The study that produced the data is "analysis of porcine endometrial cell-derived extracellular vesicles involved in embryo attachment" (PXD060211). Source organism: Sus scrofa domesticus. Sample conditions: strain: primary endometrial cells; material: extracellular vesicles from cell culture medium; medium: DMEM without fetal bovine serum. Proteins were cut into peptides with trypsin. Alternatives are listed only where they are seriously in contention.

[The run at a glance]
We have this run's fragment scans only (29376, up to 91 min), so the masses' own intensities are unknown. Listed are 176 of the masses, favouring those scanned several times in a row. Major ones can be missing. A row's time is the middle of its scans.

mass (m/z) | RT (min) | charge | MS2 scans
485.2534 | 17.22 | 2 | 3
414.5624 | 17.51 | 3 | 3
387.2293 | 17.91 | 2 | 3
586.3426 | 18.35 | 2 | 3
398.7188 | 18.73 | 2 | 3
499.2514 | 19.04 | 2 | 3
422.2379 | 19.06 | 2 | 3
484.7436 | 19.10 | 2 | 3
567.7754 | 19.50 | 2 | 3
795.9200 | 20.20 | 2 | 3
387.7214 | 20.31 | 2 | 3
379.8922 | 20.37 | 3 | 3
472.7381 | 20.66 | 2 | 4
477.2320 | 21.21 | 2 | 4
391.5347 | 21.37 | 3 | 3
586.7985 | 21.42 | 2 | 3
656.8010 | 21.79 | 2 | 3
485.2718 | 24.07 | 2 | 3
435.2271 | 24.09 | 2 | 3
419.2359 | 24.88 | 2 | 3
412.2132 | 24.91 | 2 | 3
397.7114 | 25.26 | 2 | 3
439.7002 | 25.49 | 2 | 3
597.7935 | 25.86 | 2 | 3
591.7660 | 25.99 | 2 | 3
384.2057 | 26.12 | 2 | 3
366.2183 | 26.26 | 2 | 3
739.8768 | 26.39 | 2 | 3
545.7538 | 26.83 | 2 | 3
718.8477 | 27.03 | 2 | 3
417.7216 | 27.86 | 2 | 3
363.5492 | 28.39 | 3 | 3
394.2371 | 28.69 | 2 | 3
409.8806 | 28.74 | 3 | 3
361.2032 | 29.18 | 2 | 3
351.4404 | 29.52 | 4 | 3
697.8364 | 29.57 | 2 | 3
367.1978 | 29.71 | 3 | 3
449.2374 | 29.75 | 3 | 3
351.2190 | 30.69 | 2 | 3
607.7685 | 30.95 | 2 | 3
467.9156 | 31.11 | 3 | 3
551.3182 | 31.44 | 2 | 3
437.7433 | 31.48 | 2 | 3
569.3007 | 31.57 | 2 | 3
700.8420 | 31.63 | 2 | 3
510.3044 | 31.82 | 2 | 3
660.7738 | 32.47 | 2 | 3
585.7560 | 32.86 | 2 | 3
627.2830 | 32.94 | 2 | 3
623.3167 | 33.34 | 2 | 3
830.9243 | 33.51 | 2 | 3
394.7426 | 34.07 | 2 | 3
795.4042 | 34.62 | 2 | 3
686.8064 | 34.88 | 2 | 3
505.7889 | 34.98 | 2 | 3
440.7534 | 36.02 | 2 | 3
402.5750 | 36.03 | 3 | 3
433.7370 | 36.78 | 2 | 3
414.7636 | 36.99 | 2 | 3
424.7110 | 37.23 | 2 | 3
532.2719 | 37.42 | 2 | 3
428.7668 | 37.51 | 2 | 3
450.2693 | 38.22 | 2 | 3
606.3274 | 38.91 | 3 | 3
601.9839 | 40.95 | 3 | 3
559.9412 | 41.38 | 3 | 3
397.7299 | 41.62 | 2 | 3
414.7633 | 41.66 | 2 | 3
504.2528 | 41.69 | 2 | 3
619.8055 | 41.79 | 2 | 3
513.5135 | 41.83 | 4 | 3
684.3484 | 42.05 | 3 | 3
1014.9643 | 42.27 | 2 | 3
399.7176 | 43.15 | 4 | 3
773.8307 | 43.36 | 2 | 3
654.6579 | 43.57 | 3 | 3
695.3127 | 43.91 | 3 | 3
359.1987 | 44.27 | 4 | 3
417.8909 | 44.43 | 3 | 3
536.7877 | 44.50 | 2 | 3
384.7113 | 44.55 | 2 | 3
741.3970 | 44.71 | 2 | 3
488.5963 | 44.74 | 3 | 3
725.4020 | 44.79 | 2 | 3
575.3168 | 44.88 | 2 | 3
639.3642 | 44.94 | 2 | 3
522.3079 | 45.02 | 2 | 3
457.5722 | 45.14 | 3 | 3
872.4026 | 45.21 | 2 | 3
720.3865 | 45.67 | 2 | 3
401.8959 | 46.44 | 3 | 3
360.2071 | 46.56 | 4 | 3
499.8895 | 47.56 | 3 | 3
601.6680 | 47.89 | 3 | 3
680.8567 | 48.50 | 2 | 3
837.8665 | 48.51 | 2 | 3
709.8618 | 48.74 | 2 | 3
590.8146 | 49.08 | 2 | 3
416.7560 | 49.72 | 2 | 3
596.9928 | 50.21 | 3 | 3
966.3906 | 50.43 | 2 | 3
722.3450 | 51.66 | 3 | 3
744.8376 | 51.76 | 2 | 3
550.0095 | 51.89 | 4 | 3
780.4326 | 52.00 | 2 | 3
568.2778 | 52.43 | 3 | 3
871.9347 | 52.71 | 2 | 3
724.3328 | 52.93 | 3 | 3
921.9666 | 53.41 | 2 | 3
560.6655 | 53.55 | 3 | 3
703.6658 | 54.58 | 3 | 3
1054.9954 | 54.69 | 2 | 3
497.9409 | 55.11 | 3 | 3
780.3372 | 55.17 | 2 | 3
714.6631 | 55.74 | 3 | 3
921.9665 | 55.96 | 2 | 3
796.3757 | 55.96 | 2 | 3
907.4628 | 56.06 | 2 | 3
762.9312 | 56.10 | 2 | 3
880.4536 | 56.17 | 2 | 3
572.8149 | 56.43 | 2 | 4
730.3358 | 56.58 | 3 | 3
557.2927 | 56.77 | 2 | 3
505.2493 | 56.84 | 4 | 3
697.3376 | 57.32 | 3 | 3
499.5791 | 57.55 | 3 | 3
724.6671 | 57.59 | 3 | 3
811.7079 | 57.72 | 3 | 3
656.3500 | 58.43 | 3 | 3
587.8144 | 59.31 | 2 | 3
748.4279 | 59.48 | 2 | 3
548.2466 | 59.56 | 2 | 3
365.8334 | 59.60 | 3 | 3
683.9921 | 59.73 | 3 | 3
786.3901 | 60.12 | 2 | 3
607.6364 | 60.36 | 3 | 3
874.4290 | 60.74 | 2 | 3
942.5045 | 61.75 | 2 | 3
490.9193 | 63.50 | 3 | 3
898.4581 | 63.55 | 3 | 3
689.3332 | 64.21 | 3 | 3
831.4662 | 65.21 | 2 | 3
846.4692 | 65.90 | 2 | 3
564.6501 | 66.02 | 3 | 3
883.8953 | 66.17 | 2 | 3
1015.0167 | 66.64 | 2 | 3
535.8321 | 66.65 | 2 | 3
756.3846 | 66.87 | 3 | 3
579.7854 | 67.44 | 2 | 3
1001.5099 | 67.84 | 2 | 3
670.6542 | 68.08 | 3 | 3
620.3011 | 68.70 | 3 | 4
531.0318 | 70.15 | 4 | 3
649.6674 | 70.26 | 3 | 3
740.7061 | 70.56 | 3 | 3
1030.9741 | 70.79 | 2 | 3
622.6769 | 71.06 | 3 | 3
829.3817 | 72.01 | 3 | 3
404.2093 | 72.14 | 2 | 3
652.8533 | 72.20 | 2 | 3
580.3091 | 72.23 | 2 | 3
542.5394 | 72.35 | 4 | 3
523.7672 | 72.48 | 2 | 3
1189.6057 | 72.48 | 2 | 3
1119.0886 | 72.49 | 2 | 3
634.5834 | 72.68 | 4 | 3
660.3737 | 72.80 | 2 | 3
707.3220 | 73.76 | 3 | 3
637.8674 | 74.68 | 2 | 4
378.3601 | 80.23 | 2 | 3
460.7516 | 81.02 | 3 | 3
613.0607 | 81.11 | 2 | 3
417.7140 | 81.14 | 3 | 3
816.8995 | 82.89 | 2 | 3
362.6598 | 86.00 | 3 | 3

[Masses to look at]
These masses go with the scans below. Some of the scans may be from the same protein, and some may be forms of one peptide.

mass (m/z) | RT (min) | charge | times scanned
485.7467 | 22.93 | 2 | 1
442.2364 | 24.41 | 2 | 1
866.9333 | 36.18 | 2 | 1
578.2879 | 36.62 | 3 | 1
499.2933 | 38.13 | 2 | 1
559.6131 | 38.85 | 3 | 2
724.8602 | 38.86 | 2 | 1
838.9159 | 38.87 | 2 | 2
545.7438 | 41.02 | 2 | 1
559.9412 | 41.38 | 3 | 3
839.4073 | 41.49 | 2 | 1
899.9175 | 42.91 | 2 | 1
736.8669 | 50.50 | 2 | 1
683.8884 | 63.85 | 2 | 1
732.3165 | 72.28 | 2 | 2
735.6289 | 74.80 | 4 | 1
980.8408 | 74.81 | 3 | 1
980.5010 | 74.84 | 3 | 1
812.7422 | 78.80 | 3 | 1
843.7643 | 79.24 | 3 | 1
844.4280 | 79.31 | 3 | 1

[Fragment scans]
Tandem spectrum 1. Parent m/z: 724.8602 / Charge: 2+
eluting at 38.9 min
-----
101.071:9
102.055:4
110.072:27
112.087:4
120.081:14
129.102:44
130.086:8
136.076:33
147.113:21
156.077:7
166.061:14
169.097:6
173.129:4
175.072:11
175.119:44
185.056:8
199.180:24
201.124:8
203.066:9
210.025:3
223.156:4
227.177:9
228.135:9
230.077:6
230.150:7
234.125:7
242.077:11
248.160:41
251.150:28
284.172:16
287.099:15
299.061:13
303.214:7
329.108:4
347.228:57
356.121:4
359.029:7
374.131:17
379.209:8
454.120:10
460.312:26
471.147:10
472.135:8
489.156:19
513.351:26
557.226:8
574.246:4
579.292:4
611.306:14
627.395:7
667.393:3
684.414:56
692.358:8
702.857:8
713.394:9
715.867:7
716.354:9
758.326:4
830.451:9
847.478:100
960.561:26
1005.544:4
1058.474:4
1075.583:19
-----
Interpretation: DSGNDIYGNPIKR (prob. 0.99)
Peaks accounted for:
175.119  y1
303.214  y2
513.351  y4
627.395  y5
684.414  y6
847.478  y7
960.561  y8
1075.583  y9
203.066  b2
374.131  b4
489.156  b5
667.393  y6-17
830.451  y7-17
185.056  b2-18
242.077  b3-18
356.121  b4-18
471.147  b5-18
472.135  b5-17
175.072  a2
230.077  ND internal
287.099  GND internal
112.087  imm(R-17)
136.076  imm(Y)

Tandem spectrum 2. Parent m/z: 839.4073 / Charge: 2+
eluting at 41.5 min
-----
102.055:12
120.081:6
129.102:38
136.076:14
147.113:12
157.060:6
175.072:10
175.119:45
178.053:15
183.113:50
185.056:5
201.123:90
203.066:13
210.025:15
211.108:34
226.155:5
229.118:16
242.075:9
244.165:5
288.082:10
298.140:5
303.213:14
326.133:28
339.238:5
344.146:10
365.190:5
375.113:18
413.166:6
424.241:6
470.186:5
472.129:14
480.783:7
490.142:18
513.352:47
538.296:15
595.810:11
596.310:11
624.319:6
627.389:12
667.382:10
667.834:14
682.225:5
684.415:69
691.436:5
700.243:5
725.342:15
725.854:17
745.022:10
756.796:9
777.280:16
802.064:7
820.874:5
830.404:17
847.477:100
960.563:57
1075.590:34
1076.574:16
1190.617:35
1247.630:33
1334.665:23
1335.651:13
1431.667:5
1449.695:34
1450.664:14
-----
Relative to scan 1, the neutral mass is about 229.09 Da heavier. The peaks in common include scan 1's y1, y2, y4, y5, y6, y7, y8 and y9.
Interpretation: EVDSGN[Deamidated]DIYGNPIKR (prob. 0.99)
Peaks accounted for:
175.119  y1
303.213  y2
513.352  y4
627.389  y5
684.415  y6
847.477  y7
424.241  y7(2+)
960.563  y8
480.783  y8(2+)
1075.590  y9
538.296  y9(2+)
1190.617  y10
595.810  y10(2+)
1247.630  y11
624.319  y11(2+)
1334.665  y12
667.834  y12(2+)
1449.695  y13
725.342  y13(2+)
229.118  b2
344.146  b3
667.382  y6-17
1431.667  y13-18
211.108  b2-18
326.133  b3-18
413.166  b4-18
470.186  b5-18
700.243  b7-18
102.055  a1
201.123  a2
830.404  parent-18(2+)
175.072  DS-28 internal
185.056  DS-18 internal
203.066  DS internal
288.082  GN[Deamidated]D internal
339.238  PIK internal
375.113  DSGN[Deamidated] internal
136.076  imm(Y)
596.310  y10(2+) isotope

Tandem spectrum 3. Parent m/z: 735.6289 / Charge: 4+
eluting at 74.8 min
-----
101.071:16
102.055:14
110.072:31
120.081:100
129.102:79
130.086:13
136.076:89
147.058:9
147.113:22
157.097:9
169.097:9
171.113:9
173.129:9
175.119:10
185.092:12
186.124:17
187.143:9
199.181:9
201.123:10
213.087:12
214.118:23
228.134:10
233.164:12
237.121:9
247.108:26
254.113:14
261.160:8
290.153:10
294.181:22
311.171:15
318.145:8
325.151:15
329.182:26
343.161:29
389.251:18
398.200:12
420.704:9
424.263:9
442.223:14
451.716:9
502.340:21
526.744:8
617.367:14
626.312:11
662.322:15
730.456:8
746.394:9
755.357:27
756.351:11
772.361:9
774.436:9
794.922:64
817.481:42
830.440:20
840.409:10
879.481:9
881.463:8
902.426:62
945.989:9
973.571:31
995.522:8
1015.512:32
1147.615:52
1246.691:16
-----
Interpretation: GPDKDIEFIYTAPSSAVC[+71.0371]GVSLDIGGKK with an M+1 precursor (prob. 0.90)
Peaks accounted for:
147.113  y1
389.251  y4
502.340  y5
617.367  y6
730.456  y7
817.481  y8
973.571  y10
1147.615  y11
1246.691  y12
746.394  y15(2+)
794.922  y16(2+)
830.440  y17(2+)
398.200  b4
626.312  b6
755.357  b7
902.426  b8
451.716  b8(2+)
1015.512  b9
129.102  y1-18
130.086  y1-17
157.097  GV internal
169.097  AP internal
171.113  AV internal
173.129  SL-28 internal
185.092  PS internal
186.124  GK internal
201.123  SL internal
213.087  PD internal
228.134  IGG internal
233.164  FI-28 internal
261.160  FI internal
343.161  APSS internal
102.055  imm(E)
120.081  imm(F)
136.076  imm(Y)

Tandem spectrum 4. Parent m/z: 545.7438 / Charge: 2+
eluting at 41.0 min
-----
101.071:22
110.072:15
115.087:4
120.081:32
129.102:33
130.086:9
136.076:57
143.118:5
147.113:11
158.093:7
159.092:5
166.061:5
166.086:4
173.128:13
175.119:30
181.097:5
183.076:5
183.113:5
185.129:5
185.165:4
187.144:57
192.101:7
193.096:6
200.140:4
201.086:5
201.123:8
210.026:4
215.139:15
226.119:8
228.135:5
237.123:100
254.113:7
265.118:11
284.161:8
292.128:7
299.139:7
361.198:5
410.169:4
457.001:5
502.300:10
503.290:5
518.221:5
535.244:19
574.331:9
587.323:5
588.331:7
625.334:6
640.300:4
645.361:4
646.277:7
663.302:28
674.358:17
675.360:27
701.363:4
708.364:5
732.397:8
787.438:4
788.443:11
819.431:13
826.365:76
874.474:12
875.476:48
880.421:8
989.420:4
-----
Interpretation: TYYQC[+71.0371]WR (prob. 0.90)
Peaks accounted for:
175.119  y1
361.198  y2
535.244  y3
663.302  y4
826.365  y5
989.420  y6
265.118  b2
158.093  y1-17
518.221  y3-17
646.277  y4-17
410.169  b3-18
237.123  a2
101.071  imm(Q)
136.076  imm(Y)
159.092  imm(W)

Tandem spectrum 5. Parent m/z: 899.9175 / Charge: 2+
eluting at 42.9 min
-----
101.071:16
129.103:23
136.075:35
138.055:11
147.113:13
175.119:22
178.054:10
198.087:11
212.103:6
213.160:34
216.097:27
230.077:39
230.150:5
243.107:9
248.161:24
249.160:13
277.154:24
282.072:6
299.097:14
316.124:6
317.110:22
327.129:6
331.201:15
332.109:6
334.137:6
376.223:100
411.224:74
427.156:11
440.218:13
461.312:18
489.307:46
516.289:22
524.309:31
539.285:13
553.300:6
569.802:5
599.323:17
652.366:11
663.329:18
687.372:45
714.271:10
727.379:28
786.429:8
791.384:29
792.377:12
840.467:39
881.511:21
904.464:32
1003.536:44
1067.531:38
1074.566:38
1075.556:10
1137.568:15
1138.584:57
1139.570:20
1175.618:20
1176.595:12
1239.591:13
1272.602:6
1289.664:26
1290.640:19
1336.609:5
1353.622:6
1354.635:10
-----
Interpretation: DNSQNTAYLQM[Oxidation]NNLR with an M+1 precursor (prob. 0.60) / DNSQN[Deamidated]TAYLQM[Oxidation]NNLR (prob. 0.35)
Either deamidation, or the instrument picked a heavier isotope.
Peaks accounted for (best match):
175.119  y1
516.289  y4
663.329  y5
791.384  y6
904.464  y7
1067.531  y8
230.077  b2
317.110  b3
599.323  y5-64
840.467  y7-64
1003.536  y8-64
1074.566  y9-64
1175.618  y10-64
1289.664  y11-64
299.097  b3-18
427.156  b4-18
714.271  b7-17
101.071  imm(Q)
136.075  imm(Y)

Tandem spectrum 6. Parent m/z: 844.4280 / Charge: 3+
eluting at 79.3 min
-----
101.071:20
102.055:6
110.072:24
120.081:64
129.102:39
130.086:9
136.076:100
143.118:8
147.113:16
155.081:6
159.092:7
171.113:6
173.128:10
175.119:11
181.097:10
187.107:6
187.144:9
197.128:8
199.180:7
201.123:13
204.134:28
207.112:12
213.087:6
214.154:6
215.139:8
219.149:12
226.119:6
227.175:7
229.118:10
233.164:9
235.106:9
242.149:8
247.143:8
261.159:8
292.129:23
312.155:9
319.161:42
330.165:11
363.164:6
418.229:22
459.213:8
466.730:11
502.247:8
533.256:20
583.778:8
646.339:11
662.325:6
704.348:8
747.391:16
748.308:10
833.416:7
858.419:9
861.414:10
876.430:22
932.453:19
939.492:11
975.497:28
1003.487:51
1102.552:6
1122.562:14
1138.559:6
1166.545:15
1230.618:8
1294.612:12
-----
Interpretation: SLDREM[Oxidation]IAAYQLFVETIDVN[Deamidated]GK with an M+2 precursor (prob. 0.90)
Peaks accounted for:
147.113  y1
204.134  y2
319.161  y3
418.229  y4
533.256  y5
646.339  y6
747.391  y7
876.430  y8
975.497  y9
1122.562  y10
201.123  b2
861.414  b7
932.453  b8
466.730  b8(2+)
1003.487  b9
502.247  b9(2+)
1166.545  b10
583.778  b10(2+)
1294.612  b11
704.348  b12(2+)
129.102  y1-18
130.086  y1-17
187.107  y2-17
858.419  y8-18
939.492  b9-64
1102.552  b10-64
1230.618  b11-64
173.128  a2
833.416  a7
1138.559  a10
187.144  TI-28 internal
197.128  TI-18 internal
207.112  AY-28 internal
214.154  QL-28 internal
215.139  TI internal
219.149  FV-28 internal
229.118  LD internal
233.164  LF-28 internal
235.106  AY internal
242.149  QL internal
247.143  FV internal
261.159  LF internal
292.129  YQ internal
312.155  VET-18 internal
330.165  VET internal
363.164  AYQ internal
101.071  imm(Q)
102.055  imm(E)
120.081  imm(F)
136.076  imm(Y)

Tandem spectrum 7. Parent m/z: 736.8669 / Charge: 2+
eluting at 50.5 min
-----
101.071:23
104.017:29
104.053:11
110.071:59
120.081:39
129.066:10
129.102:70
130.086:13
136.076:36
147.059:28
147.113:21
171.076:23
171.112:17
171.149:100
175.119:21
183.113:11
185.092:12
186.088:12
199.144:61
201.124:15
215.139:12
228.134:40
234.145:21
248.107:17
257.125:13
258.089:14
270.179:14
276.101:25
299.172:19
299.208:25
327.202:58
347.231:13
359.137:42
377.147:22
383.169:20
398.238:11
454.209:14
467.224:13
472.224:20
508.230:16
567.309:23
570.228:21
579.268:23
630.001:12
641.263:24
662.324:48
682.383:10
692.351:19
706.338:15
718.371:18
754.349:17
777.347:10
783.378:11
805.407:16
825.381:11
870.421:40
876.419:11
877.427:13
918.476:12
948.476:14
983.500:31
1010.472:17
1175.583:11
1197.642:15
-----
Interpretation: C[+71.0371]TTLISSEGYISK (prob. 0.90)
Peaks accounted for:
147.113  y1
234.145  y2
347.231  y3
567.309  y5
783.378  y7
870.421  y8
983.500  y9
1197.642  y11
276.101  b2
377.147  b3
129.102  y1-18
130.086  y1-17
258.089  b2-18
359.137  b3-18
472.224  b4-18
147.059  a1
248.107  a2
136.076  imm(Y)

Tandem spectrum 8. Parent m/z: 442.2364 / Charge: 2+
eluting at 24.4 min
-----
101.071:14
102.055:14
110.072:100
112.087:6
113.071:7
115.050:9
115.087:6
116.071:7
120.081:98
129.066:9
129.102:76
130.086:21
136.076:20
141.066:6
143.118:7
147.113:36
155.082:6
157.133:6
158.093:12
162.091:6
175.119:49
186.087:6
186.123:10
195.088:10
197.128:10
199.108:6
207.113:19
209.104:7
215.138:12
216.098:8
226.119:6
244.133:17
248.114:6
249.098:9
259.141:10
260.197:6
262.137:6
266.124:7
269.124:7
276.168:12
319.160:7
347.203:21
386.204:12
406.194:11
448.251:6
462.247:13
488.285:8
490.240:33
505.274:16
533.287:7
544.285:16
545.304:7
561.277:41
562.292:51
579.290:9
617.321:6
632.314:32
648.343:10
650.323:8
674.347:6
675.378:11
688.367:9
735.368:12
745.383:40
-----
Interpretation: no peptide assigned

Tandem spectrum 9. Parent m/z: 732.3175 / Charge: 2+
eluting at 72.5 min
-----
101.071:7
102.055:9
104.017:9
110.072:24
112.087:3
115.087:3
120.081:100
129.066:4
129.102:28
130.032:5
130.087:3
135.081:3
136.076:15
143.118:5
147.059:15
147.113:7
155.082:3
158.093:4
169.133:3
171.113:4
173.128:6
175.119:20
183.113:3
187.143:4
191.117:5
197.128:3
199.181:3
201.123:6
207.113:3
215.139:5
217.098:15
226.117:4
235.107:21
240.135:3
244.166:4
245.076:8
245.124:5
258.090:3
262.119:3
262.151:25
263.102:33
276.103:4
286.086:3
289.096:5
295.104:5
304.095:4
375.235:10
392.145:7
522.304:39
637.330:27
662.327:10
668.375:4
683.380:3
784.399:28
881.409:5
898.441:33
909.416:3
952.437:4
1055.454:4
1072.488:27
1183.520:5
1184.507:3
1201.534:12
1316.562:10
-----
Interpretation: FDEC[+71.0371]NFDFISR (prob. 0.90)
Peaks accounted for:
175.119  y1
262.151  y2
375.235  y3
522.304  y4
637.330  y5
784.399  y6
898.441  y7
1072.488  y8
1201.534  y9
1316.562  y10
263.102  b2
392.145  b3
158.093  y1-17
245.124  y2-17
881.409  y7-17
1055.454  y8-17
1183.520  y9-18
1184.507  y9-17
235.107  a2
173.128  IS-28 internal
183.113  IS-18 internal
201.123  IS internal
245.076  DE internal
262.119  NF internal
276.103  EC[+71.0371]-28 internal
286.086  EC[+71.0371]-18 internal
289.096  C[+71.0371]N internal
304.095  EC[+71.0371] internal
102.055  imm(E)
112.087  imm(R-17)
120.081  imm(F)

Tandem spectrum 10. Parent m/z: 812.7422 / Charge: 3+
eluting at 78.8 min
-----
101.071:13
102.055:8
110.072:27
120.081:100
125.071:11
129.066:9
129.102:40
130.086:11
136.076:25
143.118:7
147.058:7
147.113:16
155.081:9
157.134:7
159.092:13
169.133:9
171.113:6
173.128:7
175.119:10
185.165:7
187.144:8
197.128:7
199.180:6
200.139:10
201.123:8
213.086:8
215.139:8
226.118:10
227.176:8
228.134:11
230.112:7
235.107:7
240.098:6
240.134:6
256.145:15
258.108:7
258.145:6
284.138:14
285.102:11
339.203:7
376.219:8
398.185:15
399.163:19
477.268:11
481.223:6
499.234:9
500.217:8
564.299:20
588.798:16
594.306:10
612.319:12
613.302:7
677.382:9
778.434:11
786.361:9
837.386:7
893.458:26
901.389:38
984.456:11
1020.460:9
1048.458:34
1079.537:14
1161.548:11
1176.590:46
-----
Interpretation: M[+15.9949]HITLC[+71.0371]DFIVPWDTLSTTQK (prob. 0.90)
Peaks accounted for:
147.113  y1
376.219  y3
477.268  y4
564.299  y5
677.382  y6
778.434  y7
893.458  y8
1079.537  y9
1176.590  y10
588.798  y10(2+)
285.102  b2
398.185  b3
499.234  b4
612.319  b5
786.361  b6
901.389  b7
1048.458  b8
1161.548  b9
129.102  y1-18
130.086  y1-17
258.145  y2-17
481.223  b4-18
594.306  b5-18
984.456  b8-64
1020.460  a8
169.133  VP-28 internal
173.128  LS-28 internal
187.144  IT-28 internal
197.128  VP internal
201.123  LS internal
215.139  IT internal
230.112  TQ internal
256.145  PW-28 internal
284.138  PW internal
500.217  PWDT internal
613.302  PWDTL internal
101.071  imm(Q)
110.072  imm(H)
120.081  imm(F)
159.092  imm(W)

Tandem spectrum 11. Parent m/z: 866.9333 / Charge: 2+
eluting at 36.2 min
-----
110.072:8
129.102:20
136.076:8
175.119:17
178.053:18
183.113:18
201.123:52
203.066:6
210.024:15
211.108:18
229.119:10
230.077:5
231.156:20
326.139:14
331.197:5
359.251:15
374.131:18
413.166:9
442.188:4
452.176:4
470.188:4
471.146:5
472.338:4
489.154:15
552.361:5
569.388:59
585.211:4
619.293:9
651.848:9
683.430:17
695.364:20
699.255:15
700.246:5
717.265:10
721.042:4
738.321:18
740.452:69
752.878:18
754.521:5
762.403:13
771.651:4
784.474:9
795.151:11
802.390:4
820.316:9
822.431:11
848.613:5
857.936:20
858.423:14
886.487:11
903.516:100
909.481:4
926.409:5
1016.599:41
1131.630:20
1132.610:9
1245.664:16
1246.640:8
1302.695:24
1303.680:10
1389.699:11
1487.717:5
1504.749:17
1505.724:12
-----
Compared with scan 2, the neutral mass is about 55.05 Da heavier. Shared peaks include that scan's b2 and y1. Moved by the same mass, divided by the ion's charge: scan 2's y10 to 1245.664, y11 to 1302.695, y11(2+) to 651.848, y12 to 1389.699, y12(2+) to 695.364.
Interpretation: EVDSGNDIYGNPIK[Propionyl]R (prob. 0.55)
Peaks accounted for:
175.119  y1
569.388  y4
683.430  y5
740.452  y6
903.516  y7
1016.599  y8
1131.630  y9
1245.664  y10
1302.695  y11
651.848  y11(2+)
1389.699  y12
695.364  y12(2+)
1504.749  y13
752.878  y13(2+)
229.119  b2
717.265  b7
552.361  y4-17
886.487  y7-17
1487.717  y13-17
211.108  b2-18
326.139  b3-18
413.166  b4-18
470.188  b5-18
585.211  b6-17
699.255  b7-18
700.246  b7-17
201.123  a2
857.936  parent-18(2+)
858.423  parent-17(2+)
203.066  DS internal
230.077  ND internal
374.131  DSGN internal
136.076  imm(Y)

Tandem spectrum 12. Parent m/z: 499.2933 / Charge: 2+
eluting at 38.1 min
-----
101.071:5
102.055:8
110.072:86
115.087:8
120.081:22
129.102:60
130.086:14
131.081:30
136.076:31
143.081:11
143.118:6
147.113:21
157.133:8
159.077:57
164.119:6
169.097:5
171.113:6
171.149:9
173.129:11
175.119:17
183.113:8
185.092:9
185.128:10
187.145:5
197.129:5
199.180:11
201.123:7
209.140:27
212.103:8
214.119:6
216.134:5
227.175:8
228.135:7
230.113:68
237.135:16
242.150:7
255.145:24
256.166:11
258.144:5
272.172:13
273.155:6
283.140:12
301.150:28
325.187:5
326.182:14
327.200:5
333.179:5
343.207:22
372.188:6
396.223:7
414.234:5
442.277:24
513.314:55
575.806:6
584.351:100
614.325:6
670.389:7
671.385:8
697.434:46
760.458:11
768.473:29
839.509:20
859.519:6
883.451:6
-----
Interpretation: SAAALAAVAPR (prob. 0.99)
Peaks accounted for:
175.119  y1
272.172  y2
343.207  y3
442.277  y4
513.314  y5
584.351  y6
697.434  y7
768.473  y8
839.509  y9
159.077  b2
230.113  b3
301.150  b4
414.234  b5
255.145  y2-17
326.182  y3-17
212.103  b3-18
283.140  b4-18
396.223  b5-18
131.081  a2
273.155  a4
115.087  AA-28 internal
143.081  AA internal
143.118  AV-28 internal
157.133  AL-28 internal
169.097  AP internal
171.113  AV internal
185.128  AL internal
214.119  AAA internal
242.150  AAV internal
256.166  AAL internal
327.200  AAAL internal

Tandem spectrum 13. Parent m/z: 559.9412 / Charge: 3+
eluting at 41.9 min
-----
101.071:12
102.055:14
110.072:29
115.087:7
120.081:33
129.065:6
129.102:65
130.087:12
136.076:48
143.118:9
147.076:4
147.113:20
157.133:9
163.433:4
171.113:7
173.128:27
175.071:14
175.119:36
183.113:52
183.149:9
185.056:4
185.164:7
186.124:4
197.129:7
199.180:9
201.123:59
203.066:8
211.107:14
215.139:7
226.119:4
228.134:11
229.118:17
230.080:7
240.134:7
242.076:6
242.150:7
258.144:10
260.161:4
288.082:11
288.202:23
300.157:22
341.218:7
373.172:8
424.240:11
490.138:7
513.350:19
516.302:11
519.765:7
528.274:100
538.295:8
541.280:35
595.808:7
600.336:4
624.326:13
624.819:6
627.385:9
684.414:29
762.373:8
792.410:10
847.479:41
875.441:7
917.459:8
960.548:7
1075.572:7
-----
The same neutral mass as scan 2, at another charge and at about the same time. Recurring here: that scan's y6, y7, y7(2+), y8, y9, y9(2+), y10(2+) and y11(2+).
Interpretation: EVDSGN[Deamidated]DIYGNPIKR (prob. 0.98)
Peaks accounted for:
175.119  y1
513.350  y4
627.385  y5
684.414  y6
847.479  y7
424.240  y7(2+)
960.548  y8
1075.572  y9
538.295  y9(2+)
595.808  y10(2+)
624.326  y11(2+)
229.118  b2
211.107  b2-18
102.055  a1
201.123  a2
288.082  GN[Deamidated]D internal
136.076  imm(Y)

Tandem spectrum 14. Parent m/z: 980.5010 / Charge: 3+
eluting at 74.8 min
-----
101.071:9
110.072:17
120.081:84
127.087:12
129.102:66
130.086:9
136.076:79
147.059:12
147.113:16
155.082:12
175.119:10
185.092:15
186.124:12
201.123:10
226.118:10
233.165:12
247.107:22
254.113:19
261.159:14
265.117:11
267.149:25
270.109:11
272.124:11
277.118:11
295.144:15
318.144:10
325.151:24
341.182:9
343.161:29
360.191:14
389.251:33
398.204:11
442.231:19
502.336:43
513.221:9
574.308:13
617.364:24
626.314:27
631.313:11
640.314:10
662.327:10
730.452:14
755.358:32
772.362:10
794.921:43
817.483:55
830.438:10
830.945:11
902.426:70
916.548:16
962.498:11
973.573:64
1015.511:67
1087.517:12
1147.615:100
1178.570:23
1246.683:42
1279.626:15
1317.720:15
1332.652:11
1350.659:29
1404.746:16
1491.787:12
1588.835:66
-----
Interpretation: GPDKDIEFIYTAPSSAVC[+71.0371]GVSLDIGGKK with an M+1 precursor (prob. 0.90)
Peaks accounted for:
147.113  y1
389.251  y4
502.336  y5
617.364  y6
730.452  y7
817.483  y8
916.548  y9
973.573  y10
1147.615  y11
574.308  y11(2+)
1246.683  y12
1317.720  y13
1404.746  y14
1491.787  y15
1588.835  y16
794.921  y16(2+)
830.438  y17(2+)
962.498  y19(2+)
155.082  b2
270.109  b3
398.204  b4
626.314  b6
755.358  b7
902.426  b8
1015.511  b9
1178.570  b10
1279.626  b11
640.314  b11(2+)
1350.659  b12
1332.652  b26(2+)
129.102  y1-18
130.086  y1-17
631.313  b11-18(2+)
127.087  a2
185.092  PS internal
186.124  GK internal
201.123  SL internal
233.165  FI-28 internal
247.107  YT-18 internal
254.113  PSS-18 internal
261.159  FI internal
265.117  YT internal
272.124  PSS internal
277.118  EF internal
341.182  PDK internal
343.161  APSS internal
442.231  PSSAV internal
120.081  imm(F)
136.076  imm(Y)
830.945  y17(2+) isotope

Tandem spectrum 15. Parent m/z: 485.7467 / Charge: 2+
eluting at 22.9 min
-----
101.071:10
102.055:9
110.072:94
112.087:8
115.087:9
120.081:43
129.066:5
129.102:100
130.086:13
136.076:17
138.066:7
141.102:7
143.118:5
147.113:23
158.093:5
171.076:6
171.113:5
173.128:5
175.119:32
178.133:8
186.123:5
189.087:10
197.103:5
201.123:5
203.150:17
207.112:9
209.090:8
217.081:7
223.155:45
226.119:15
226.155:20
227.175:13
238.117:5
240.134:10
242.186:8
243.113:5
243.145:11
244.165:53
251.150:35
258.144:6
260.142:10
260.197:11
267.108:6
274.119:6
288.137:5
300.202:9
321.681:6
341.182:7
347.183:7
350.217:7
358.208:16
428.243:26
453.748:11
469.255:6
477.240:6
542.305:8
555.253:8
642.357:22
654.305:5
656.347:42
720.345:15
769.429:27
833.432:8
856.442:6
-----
Interpretation: HLNLGM[Oxidation]NR (prob. 0.40)
Peaks accounted for:
175.119  y1
720.345  y6
833.432  y7
251.150  b2
158.093  y1-17
542.305  y5-64
656.347  y6-64
769.429  y7-64
347.183  b3-18
223.155  a2
453.748  parent-64(2+)
477.240  parent-17(2+)
110.072  imm(H)
112.087  imm(R-17)

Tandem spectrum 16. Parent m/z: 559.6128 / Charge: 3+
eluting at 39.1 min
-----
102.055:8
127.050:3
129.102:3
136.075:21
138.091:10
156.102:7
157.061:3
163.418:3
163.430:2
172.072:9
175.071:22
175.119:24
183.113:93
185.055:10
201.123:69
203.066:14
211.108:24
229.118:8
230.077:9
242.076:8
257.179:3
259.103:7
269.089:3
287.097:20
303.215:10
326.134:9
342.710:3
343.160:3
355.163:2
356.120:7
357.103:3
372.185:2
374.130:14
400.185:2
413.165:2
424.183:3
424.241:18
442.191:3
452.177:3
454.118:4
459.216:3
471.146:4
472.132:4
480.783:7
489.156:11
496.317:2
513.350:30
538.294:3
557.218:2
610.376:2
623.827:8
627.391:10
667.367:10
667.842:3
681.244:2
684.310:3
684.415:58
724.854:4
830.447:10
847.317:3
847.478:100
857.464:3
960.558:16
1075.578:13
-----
Compared with scan 2, the neutral mass is about 0.98 Da lighter. Recurring here: that scan's y5, y6, y7, y7(2+), y8, y8(2+), y9 and y9(2+). Moved by the same mass, divided by the ion's charge: that scan's y11(2+) to 623.827, y13(2+) to 724.854.
Interpretation: EVDSGNDIYGNPIKR (prob. 0.99)
Peaks accounted for:
175.119  y1
303.215  y2
513.350  y4
257.179  y4(2+)
627.391  y5
684.415  y6
342.710  y6(2+)
847.478  y7
424.241  y7(2+)
960.558  y8
480.783  y8(2+)
1075.578  y9
538.294  y9(2+)
623.827  y11(2+)
724.854  y13(2+)
229.118  b2
496.317  y4-17
830.447  y7-17
211.108  b2-18
326.134  b3-18
413.165  b4-18
102.055  a1
201.123  a2
172.072  GN internal
175.071  DS-28 internal
185.055  DS-18 internal
203.066  DS internal
230.077  ND internal
259.103  SGN internal
287.097  GND internal
343.160  NDI internal
374.130  DSGN internal
136.075  imm(Y)

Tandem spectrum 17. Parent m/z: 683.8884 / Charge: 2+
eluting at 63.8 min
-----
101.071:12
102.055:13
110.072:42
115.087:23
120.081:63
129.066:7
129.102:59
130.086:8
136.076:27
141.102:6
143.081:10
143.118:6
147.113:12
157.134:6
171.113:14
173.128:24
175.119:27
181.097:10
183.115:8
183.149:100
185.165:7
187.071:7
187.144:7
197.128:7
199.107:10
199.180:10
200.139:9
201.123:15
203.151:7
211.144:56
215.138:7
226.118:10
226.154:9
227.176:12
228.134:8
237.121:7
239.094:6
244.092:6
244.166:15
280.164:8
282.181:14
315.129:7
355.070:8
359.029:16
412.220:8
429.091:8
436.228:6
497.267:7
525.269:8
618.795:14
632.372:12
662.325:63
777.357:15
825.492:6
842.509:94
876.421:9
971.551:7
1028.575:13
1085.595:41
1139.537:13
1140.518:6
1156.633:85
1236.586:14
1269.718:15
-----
Interpretation: PLAGGEPISLGSLR (prob. 0.99)
Peaks accounted for:
175.119  y1
632.372  y6
842.509  y8
971.551  y9
1028.575  y10
1085.595  y11
1156.633  y12
1269.718  y13
211.144  b2
282.181  b3
525.269  b6
183.149  a2
101.071  AG-28 internal
129.066  AG internal
143.118  LG-28 internal
171.113  LG internal
173.128  IS-28 internal
183.115  IS-18 internal
187.071  GE internal
201.123  IS internal
244.092  GGE internal
315.129  AGGE internal
102.055  imm(E)

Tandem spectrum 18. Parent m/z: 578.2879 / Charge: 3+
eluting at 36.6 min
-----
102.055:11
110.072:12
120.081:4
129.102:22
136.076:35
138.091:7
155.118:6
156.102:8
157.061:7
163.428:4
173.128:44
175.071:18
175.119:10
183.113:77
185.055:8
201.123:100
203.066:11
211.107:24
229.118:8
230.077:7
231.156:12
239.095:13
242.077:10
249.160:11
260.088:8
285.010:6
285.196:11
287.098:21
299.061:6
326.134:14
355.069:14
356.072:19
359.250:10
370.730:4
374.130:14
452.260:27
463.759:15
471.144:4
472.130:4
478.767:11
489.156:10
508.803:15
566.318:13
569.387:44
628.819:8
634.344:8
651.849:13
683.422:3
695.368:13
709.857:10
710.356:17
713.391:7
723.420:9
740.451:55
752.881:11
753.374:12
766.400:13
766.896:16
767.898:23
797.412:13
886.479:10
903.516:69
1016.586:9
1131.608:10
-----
Interpretation: unidentified

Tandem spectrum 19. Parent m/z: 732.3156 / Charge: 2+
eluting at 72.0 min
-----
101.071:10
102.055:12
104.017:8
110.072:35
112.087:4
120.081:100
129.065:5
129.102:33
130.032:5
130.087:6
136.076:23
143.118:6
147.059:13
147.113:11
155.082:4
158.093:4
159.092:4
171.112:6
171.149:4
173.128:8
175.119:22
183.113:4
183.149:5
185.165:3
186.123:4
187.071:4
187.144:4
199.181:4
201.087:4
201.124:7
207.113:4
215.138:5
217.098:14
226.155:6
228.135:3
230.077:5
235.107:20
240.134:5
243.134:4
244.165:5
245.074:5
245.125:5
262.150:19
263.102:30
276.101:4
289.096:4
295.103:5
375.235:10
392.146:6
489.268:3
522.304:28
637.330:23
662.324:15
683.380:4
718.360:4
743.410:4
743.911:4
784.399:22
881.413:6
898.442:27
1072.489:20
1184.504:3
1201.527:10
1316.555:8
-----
Same precursor as scan 9. Recurring here: scan 9's y3, y4, y5, y6, y7, y8, y9 and y10.
Interpretation: FDEC[+71.0371]NFDFISR (prob. 0.90)
Peaks accounted for:
175.119  y1
262.150  y2
375.235  y3
522.304  y4
637.330  y5
784.399  y6
898.442  y7
1072.489  y8
1201.527  y9
1316.555  y10
263.102  b2
392.146  b3
158.093  y1-17
245.125  y2-17
881.413  y7-17
1184.504  y9-17
235.107  a2
173.128  IS-28 internal
183.113  IS-18 internal
201.124  IS internal
289.096  C[+71.0371]N internal
102.055  imm(E)
112.087  imm(R-17)
120.081  imm(F)

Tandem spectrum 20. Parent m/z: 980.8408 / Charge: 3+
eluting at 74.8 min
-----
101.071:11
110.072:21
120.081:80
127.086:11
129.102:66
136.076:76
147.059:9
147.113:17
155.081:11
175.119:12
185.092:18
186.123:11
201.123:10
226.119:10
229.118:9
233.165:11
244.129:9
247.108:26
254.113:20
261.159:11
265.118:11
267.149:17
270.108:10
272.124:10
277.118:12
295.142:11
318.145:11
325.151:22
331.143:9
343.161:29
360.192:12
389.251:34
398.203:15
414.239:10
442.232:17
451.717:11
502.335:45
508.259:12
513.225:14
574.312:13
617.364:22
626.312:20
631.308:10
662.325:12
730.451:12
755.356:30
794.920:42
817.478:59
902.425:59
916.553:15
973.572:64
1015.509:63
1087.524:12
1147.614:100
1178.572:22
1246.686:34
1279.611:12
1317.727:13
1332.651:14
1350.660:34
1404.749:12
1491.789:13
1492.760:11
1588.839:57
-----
Interpretation: GPDKDIEFIYTAPSSAVC[+71.0371]GVSLDIGGKK with an M+2 precursor (prob. 0.90)
Peaks accounted for:
147.113  y1
389.251  y4
502.335  y5
617.364  y6
730.451  y7
817.478  y8
916.553  y9
973.572  y10
1147.614  y11
574.312  y11(2+)
1246.686  y12
1317.727  y13
1404.749  y14
1491.789  y15
1588.839  y16
794.920  y16(2+)
155.081  b2
270.108  b3
398.203  b4
513.225  b5
626.312  b6
755.356  b7
902.425  b8
451.717  b8(2+)
1015.509  b9
508.259  b9(2+)
1178.572  b10
1279.611  b11
1350.660  b12
1332.651  b26(2+)
129.102  y1-18
631.308  b11-18(2+)
127.086  a2
185.092  PS internal
186.123  GK internal
201.123  SL internal
229.118  DI internal
233.165  FI-28 internal
244.129  DK internal
247.108  YT-18 internal
254.113  PSS-18 internal
261.159  FI internal
265.118  YT internal
272.124  PSS internal
277.118  EF internal
331.143  VC[+71.0371]G internal
343.161  APSS internal
442.232  PSSAV internal
120.081  imm(F)
136.076  imm(Y)

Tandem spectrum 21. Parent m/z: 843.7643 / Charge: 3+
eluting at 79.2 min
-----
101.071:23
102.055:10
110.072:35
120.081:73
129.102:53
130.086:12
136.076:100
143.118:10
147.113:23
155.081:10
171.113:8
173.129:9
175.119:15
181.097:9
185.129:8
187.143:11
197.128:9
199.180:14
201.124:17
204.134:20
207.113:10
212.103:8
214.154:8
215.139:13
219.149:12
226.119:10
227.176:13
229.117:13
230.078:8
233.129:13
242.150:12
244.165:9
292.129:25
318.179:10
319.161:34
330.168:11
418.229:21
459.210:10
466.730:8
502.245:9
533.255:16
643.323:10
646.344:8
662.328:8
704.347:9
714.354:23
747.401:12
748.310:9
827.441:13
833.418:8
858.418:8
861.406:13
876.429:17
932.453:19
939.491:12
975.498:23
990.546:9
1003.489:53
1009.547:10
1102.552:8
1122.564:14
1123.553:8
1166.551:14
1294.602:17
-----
Interpretation: SLDREM[Oxidation]IAAYQLFVETIDVN[Deamidated]GK (prob. 0.90)
Peaks accounted for:
147.113  y1
204.134  y2
319.161  y3
418.229  y4
533.255  y5
646.344  y6
876.429  y8
975.498  y9
1122.564  y10
201.124  b2
861.406  b7
932.453  b8
466.730  b8(2+)
1003.489  b9
502.245  b9(2+)
1166.551  b10
1294.602  b11
704.347  b12(2+)
129.102  y1-18
130.086  y1-17
858.418  y8-18
939.491  b9-64
1102.552  b10-64
173.129  a2
833.418  a7
185.129  IA internal
187.143  TI-28 internal
197.128  TI-18 internal
214.154  QL-28 internal
215.139  TI internal
229.117  LD internal
242.150  QL internal
292.129  YQ internal
330.168  VET internal
459.210  ETID internal
101.071  imm(Q)
102.055  imm(E)
120.081  imm(F)
136.076  imm(Y)

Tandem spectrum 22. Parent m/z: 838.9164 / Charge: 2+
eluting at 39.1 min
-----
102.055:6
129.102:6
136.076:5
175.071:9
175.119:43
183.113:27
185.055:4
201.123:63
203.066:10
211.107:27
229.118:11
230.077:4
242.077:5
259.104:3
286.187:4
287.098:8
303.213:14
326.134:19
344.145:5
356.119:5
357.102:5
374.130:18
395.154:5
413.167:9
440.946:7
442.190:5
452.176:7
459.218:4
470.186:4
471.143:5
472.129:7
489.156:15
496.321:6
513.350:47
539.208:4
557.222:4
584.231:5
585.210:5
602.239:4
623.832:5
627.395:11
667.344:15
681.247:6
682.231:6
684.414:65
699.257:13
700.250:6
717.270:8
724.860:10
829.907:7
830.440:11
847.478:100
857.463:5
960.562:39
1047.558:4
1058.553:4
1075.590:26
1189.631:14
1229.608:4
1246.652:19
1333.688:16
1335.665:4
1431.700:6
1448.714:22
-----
Same neutral mass as scan 16, at another charge and at about the same time. Recurring here: that scan's y4, y5, y6, y7, y8, y9, y11(2+) and y13(2+).
Interpretation: EVDSGNDIYGNPIKR (prob. 0.99)
Peaks accounted for:
175.119  y1
303.213  y2
513.350  y4
627.395  y5
684.414  y6
847.478  y7
960.562  y8
1075.590  y9
1189.631  y10
1246.652  y11
623.832  y11(2+)
1333.688  y12
667.344  y12(2+)
1448.714  y13
724.860  y13(2+)
229.118  b2
344.145  b3
602.239  b6
717.270  b7
286.187  y2-17
496.321  y4-17
1058.553  y9-17
211.107  b2-18
326.134  b3-18
413.167  b4-18
470.186  b5-18
584.231  b6-18
585.210  b6-17
699.257  b7-18
102.055  a1
201.123  a2
829.907  parent-18(2+)
175.071  DS-28 internal
185.055  DS-18 internal
203.066  DS internal
230.077  ND internal
259.104  SGN internal
287.098  GND internal
374.130  DSGN internal
136.076  imm(Y)

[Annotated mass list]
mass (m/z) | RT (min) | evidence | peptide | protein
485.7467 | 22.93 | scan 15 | HLNLGM[Oxidation]NR (only a guess) | RSU1, if the peptide is right
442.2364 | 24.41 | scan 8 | unknown | -
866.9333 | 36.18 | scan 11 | EVDSGNDIYGNPIK[Propionyl]R (uncertain) | TIMP2, if the peptide is right
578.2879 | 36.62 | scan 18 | unknown | -
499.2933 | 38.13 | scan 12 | SAAALAAVAPR | GPX1
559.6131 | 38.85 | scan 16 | EVDSGNDIYGNPIKR | TIMP2
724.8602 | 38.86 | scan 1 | DSGNDIYGNPIKR | TIMP2
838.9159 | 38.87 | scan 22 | EVDSGNDIYGNPIKR | TIMP2
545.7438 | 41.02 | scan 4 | TYYQC[+71.0371]WR | CD59
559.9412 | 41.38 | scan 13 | EVDSGN[Deamidated]DIYGNPIKR | TIMP2
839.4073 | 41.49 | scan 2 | EVDSGN[Deamidated]DIYGNPIKR | TIMP2
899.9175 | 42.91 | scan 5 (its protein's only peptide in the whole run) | DNSQNTAYLQM[Oxidation]NNLR with an M+1 precursor (uncertain) | IgG heavy chain (A0A480WYE0) (rests on one peptide)
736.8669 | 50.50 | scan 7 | C[+71.0371]TTLISSEGYISK | Polymeric immunoglobulin receptor (Q9N2H7)
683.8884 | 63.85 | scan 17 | PLAGGEPISLGSLR | GPX1
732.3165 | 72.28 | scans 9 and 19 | FDEC[+71.0371]NFDFISR | CD59
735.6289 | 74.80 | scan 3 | GPDKDIEFIYTAPSSAVC[+71.0371]GVSLDIGGKK with an M+1 precursor | TIMP2
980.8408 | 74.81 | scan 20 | GPDKDIEFIYTAPSSAVC[+71.0371]GVSLDIGGKK with an M+2 precursor | TIMP2
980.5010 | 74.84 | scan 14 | GPDKDIEFIYTAPSSAVC[+71.0371]GVSLDIGGKK with an M+1 precursor | TIMP2
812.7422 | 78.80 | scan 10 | M[+15.9949]HITLC[+71.0371]DFIVPWDTLSTTQK | TIMP2
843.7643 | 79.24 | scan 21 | SLDREM[Oxidation]IAAYQLFVETIDVN[Deamidated]GK | CDH13
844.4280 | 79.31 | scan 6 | SLDREM[Oxidation]IAAYQLFVETIDVN[Deamidated]GK with an M+2 precursor | CDH13

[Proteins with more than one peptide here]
- Scans 1, 2, 3, 10, 13, 14, 16, 20 and 22: 4 peptides of Metalloproteinase inhibitor 2 (TIMP2, A0A8D0VE17). These scans cover residues 266-280, 293-320 and 334-353 of its 432 residues. Scan 11 may belong here too.
- Scans 4, 9 and 19: 2 peptides of CD59 glycoprotein (CD59, O62680). These scans cover residues 61-78 of its 123 residues.
- Scans 12 and 17: 2 peptides of Glutathione peroxidase 1 (GPX1, Q8MJ14). These scans cover residues 7-17 and 26-39 of its 206 residues.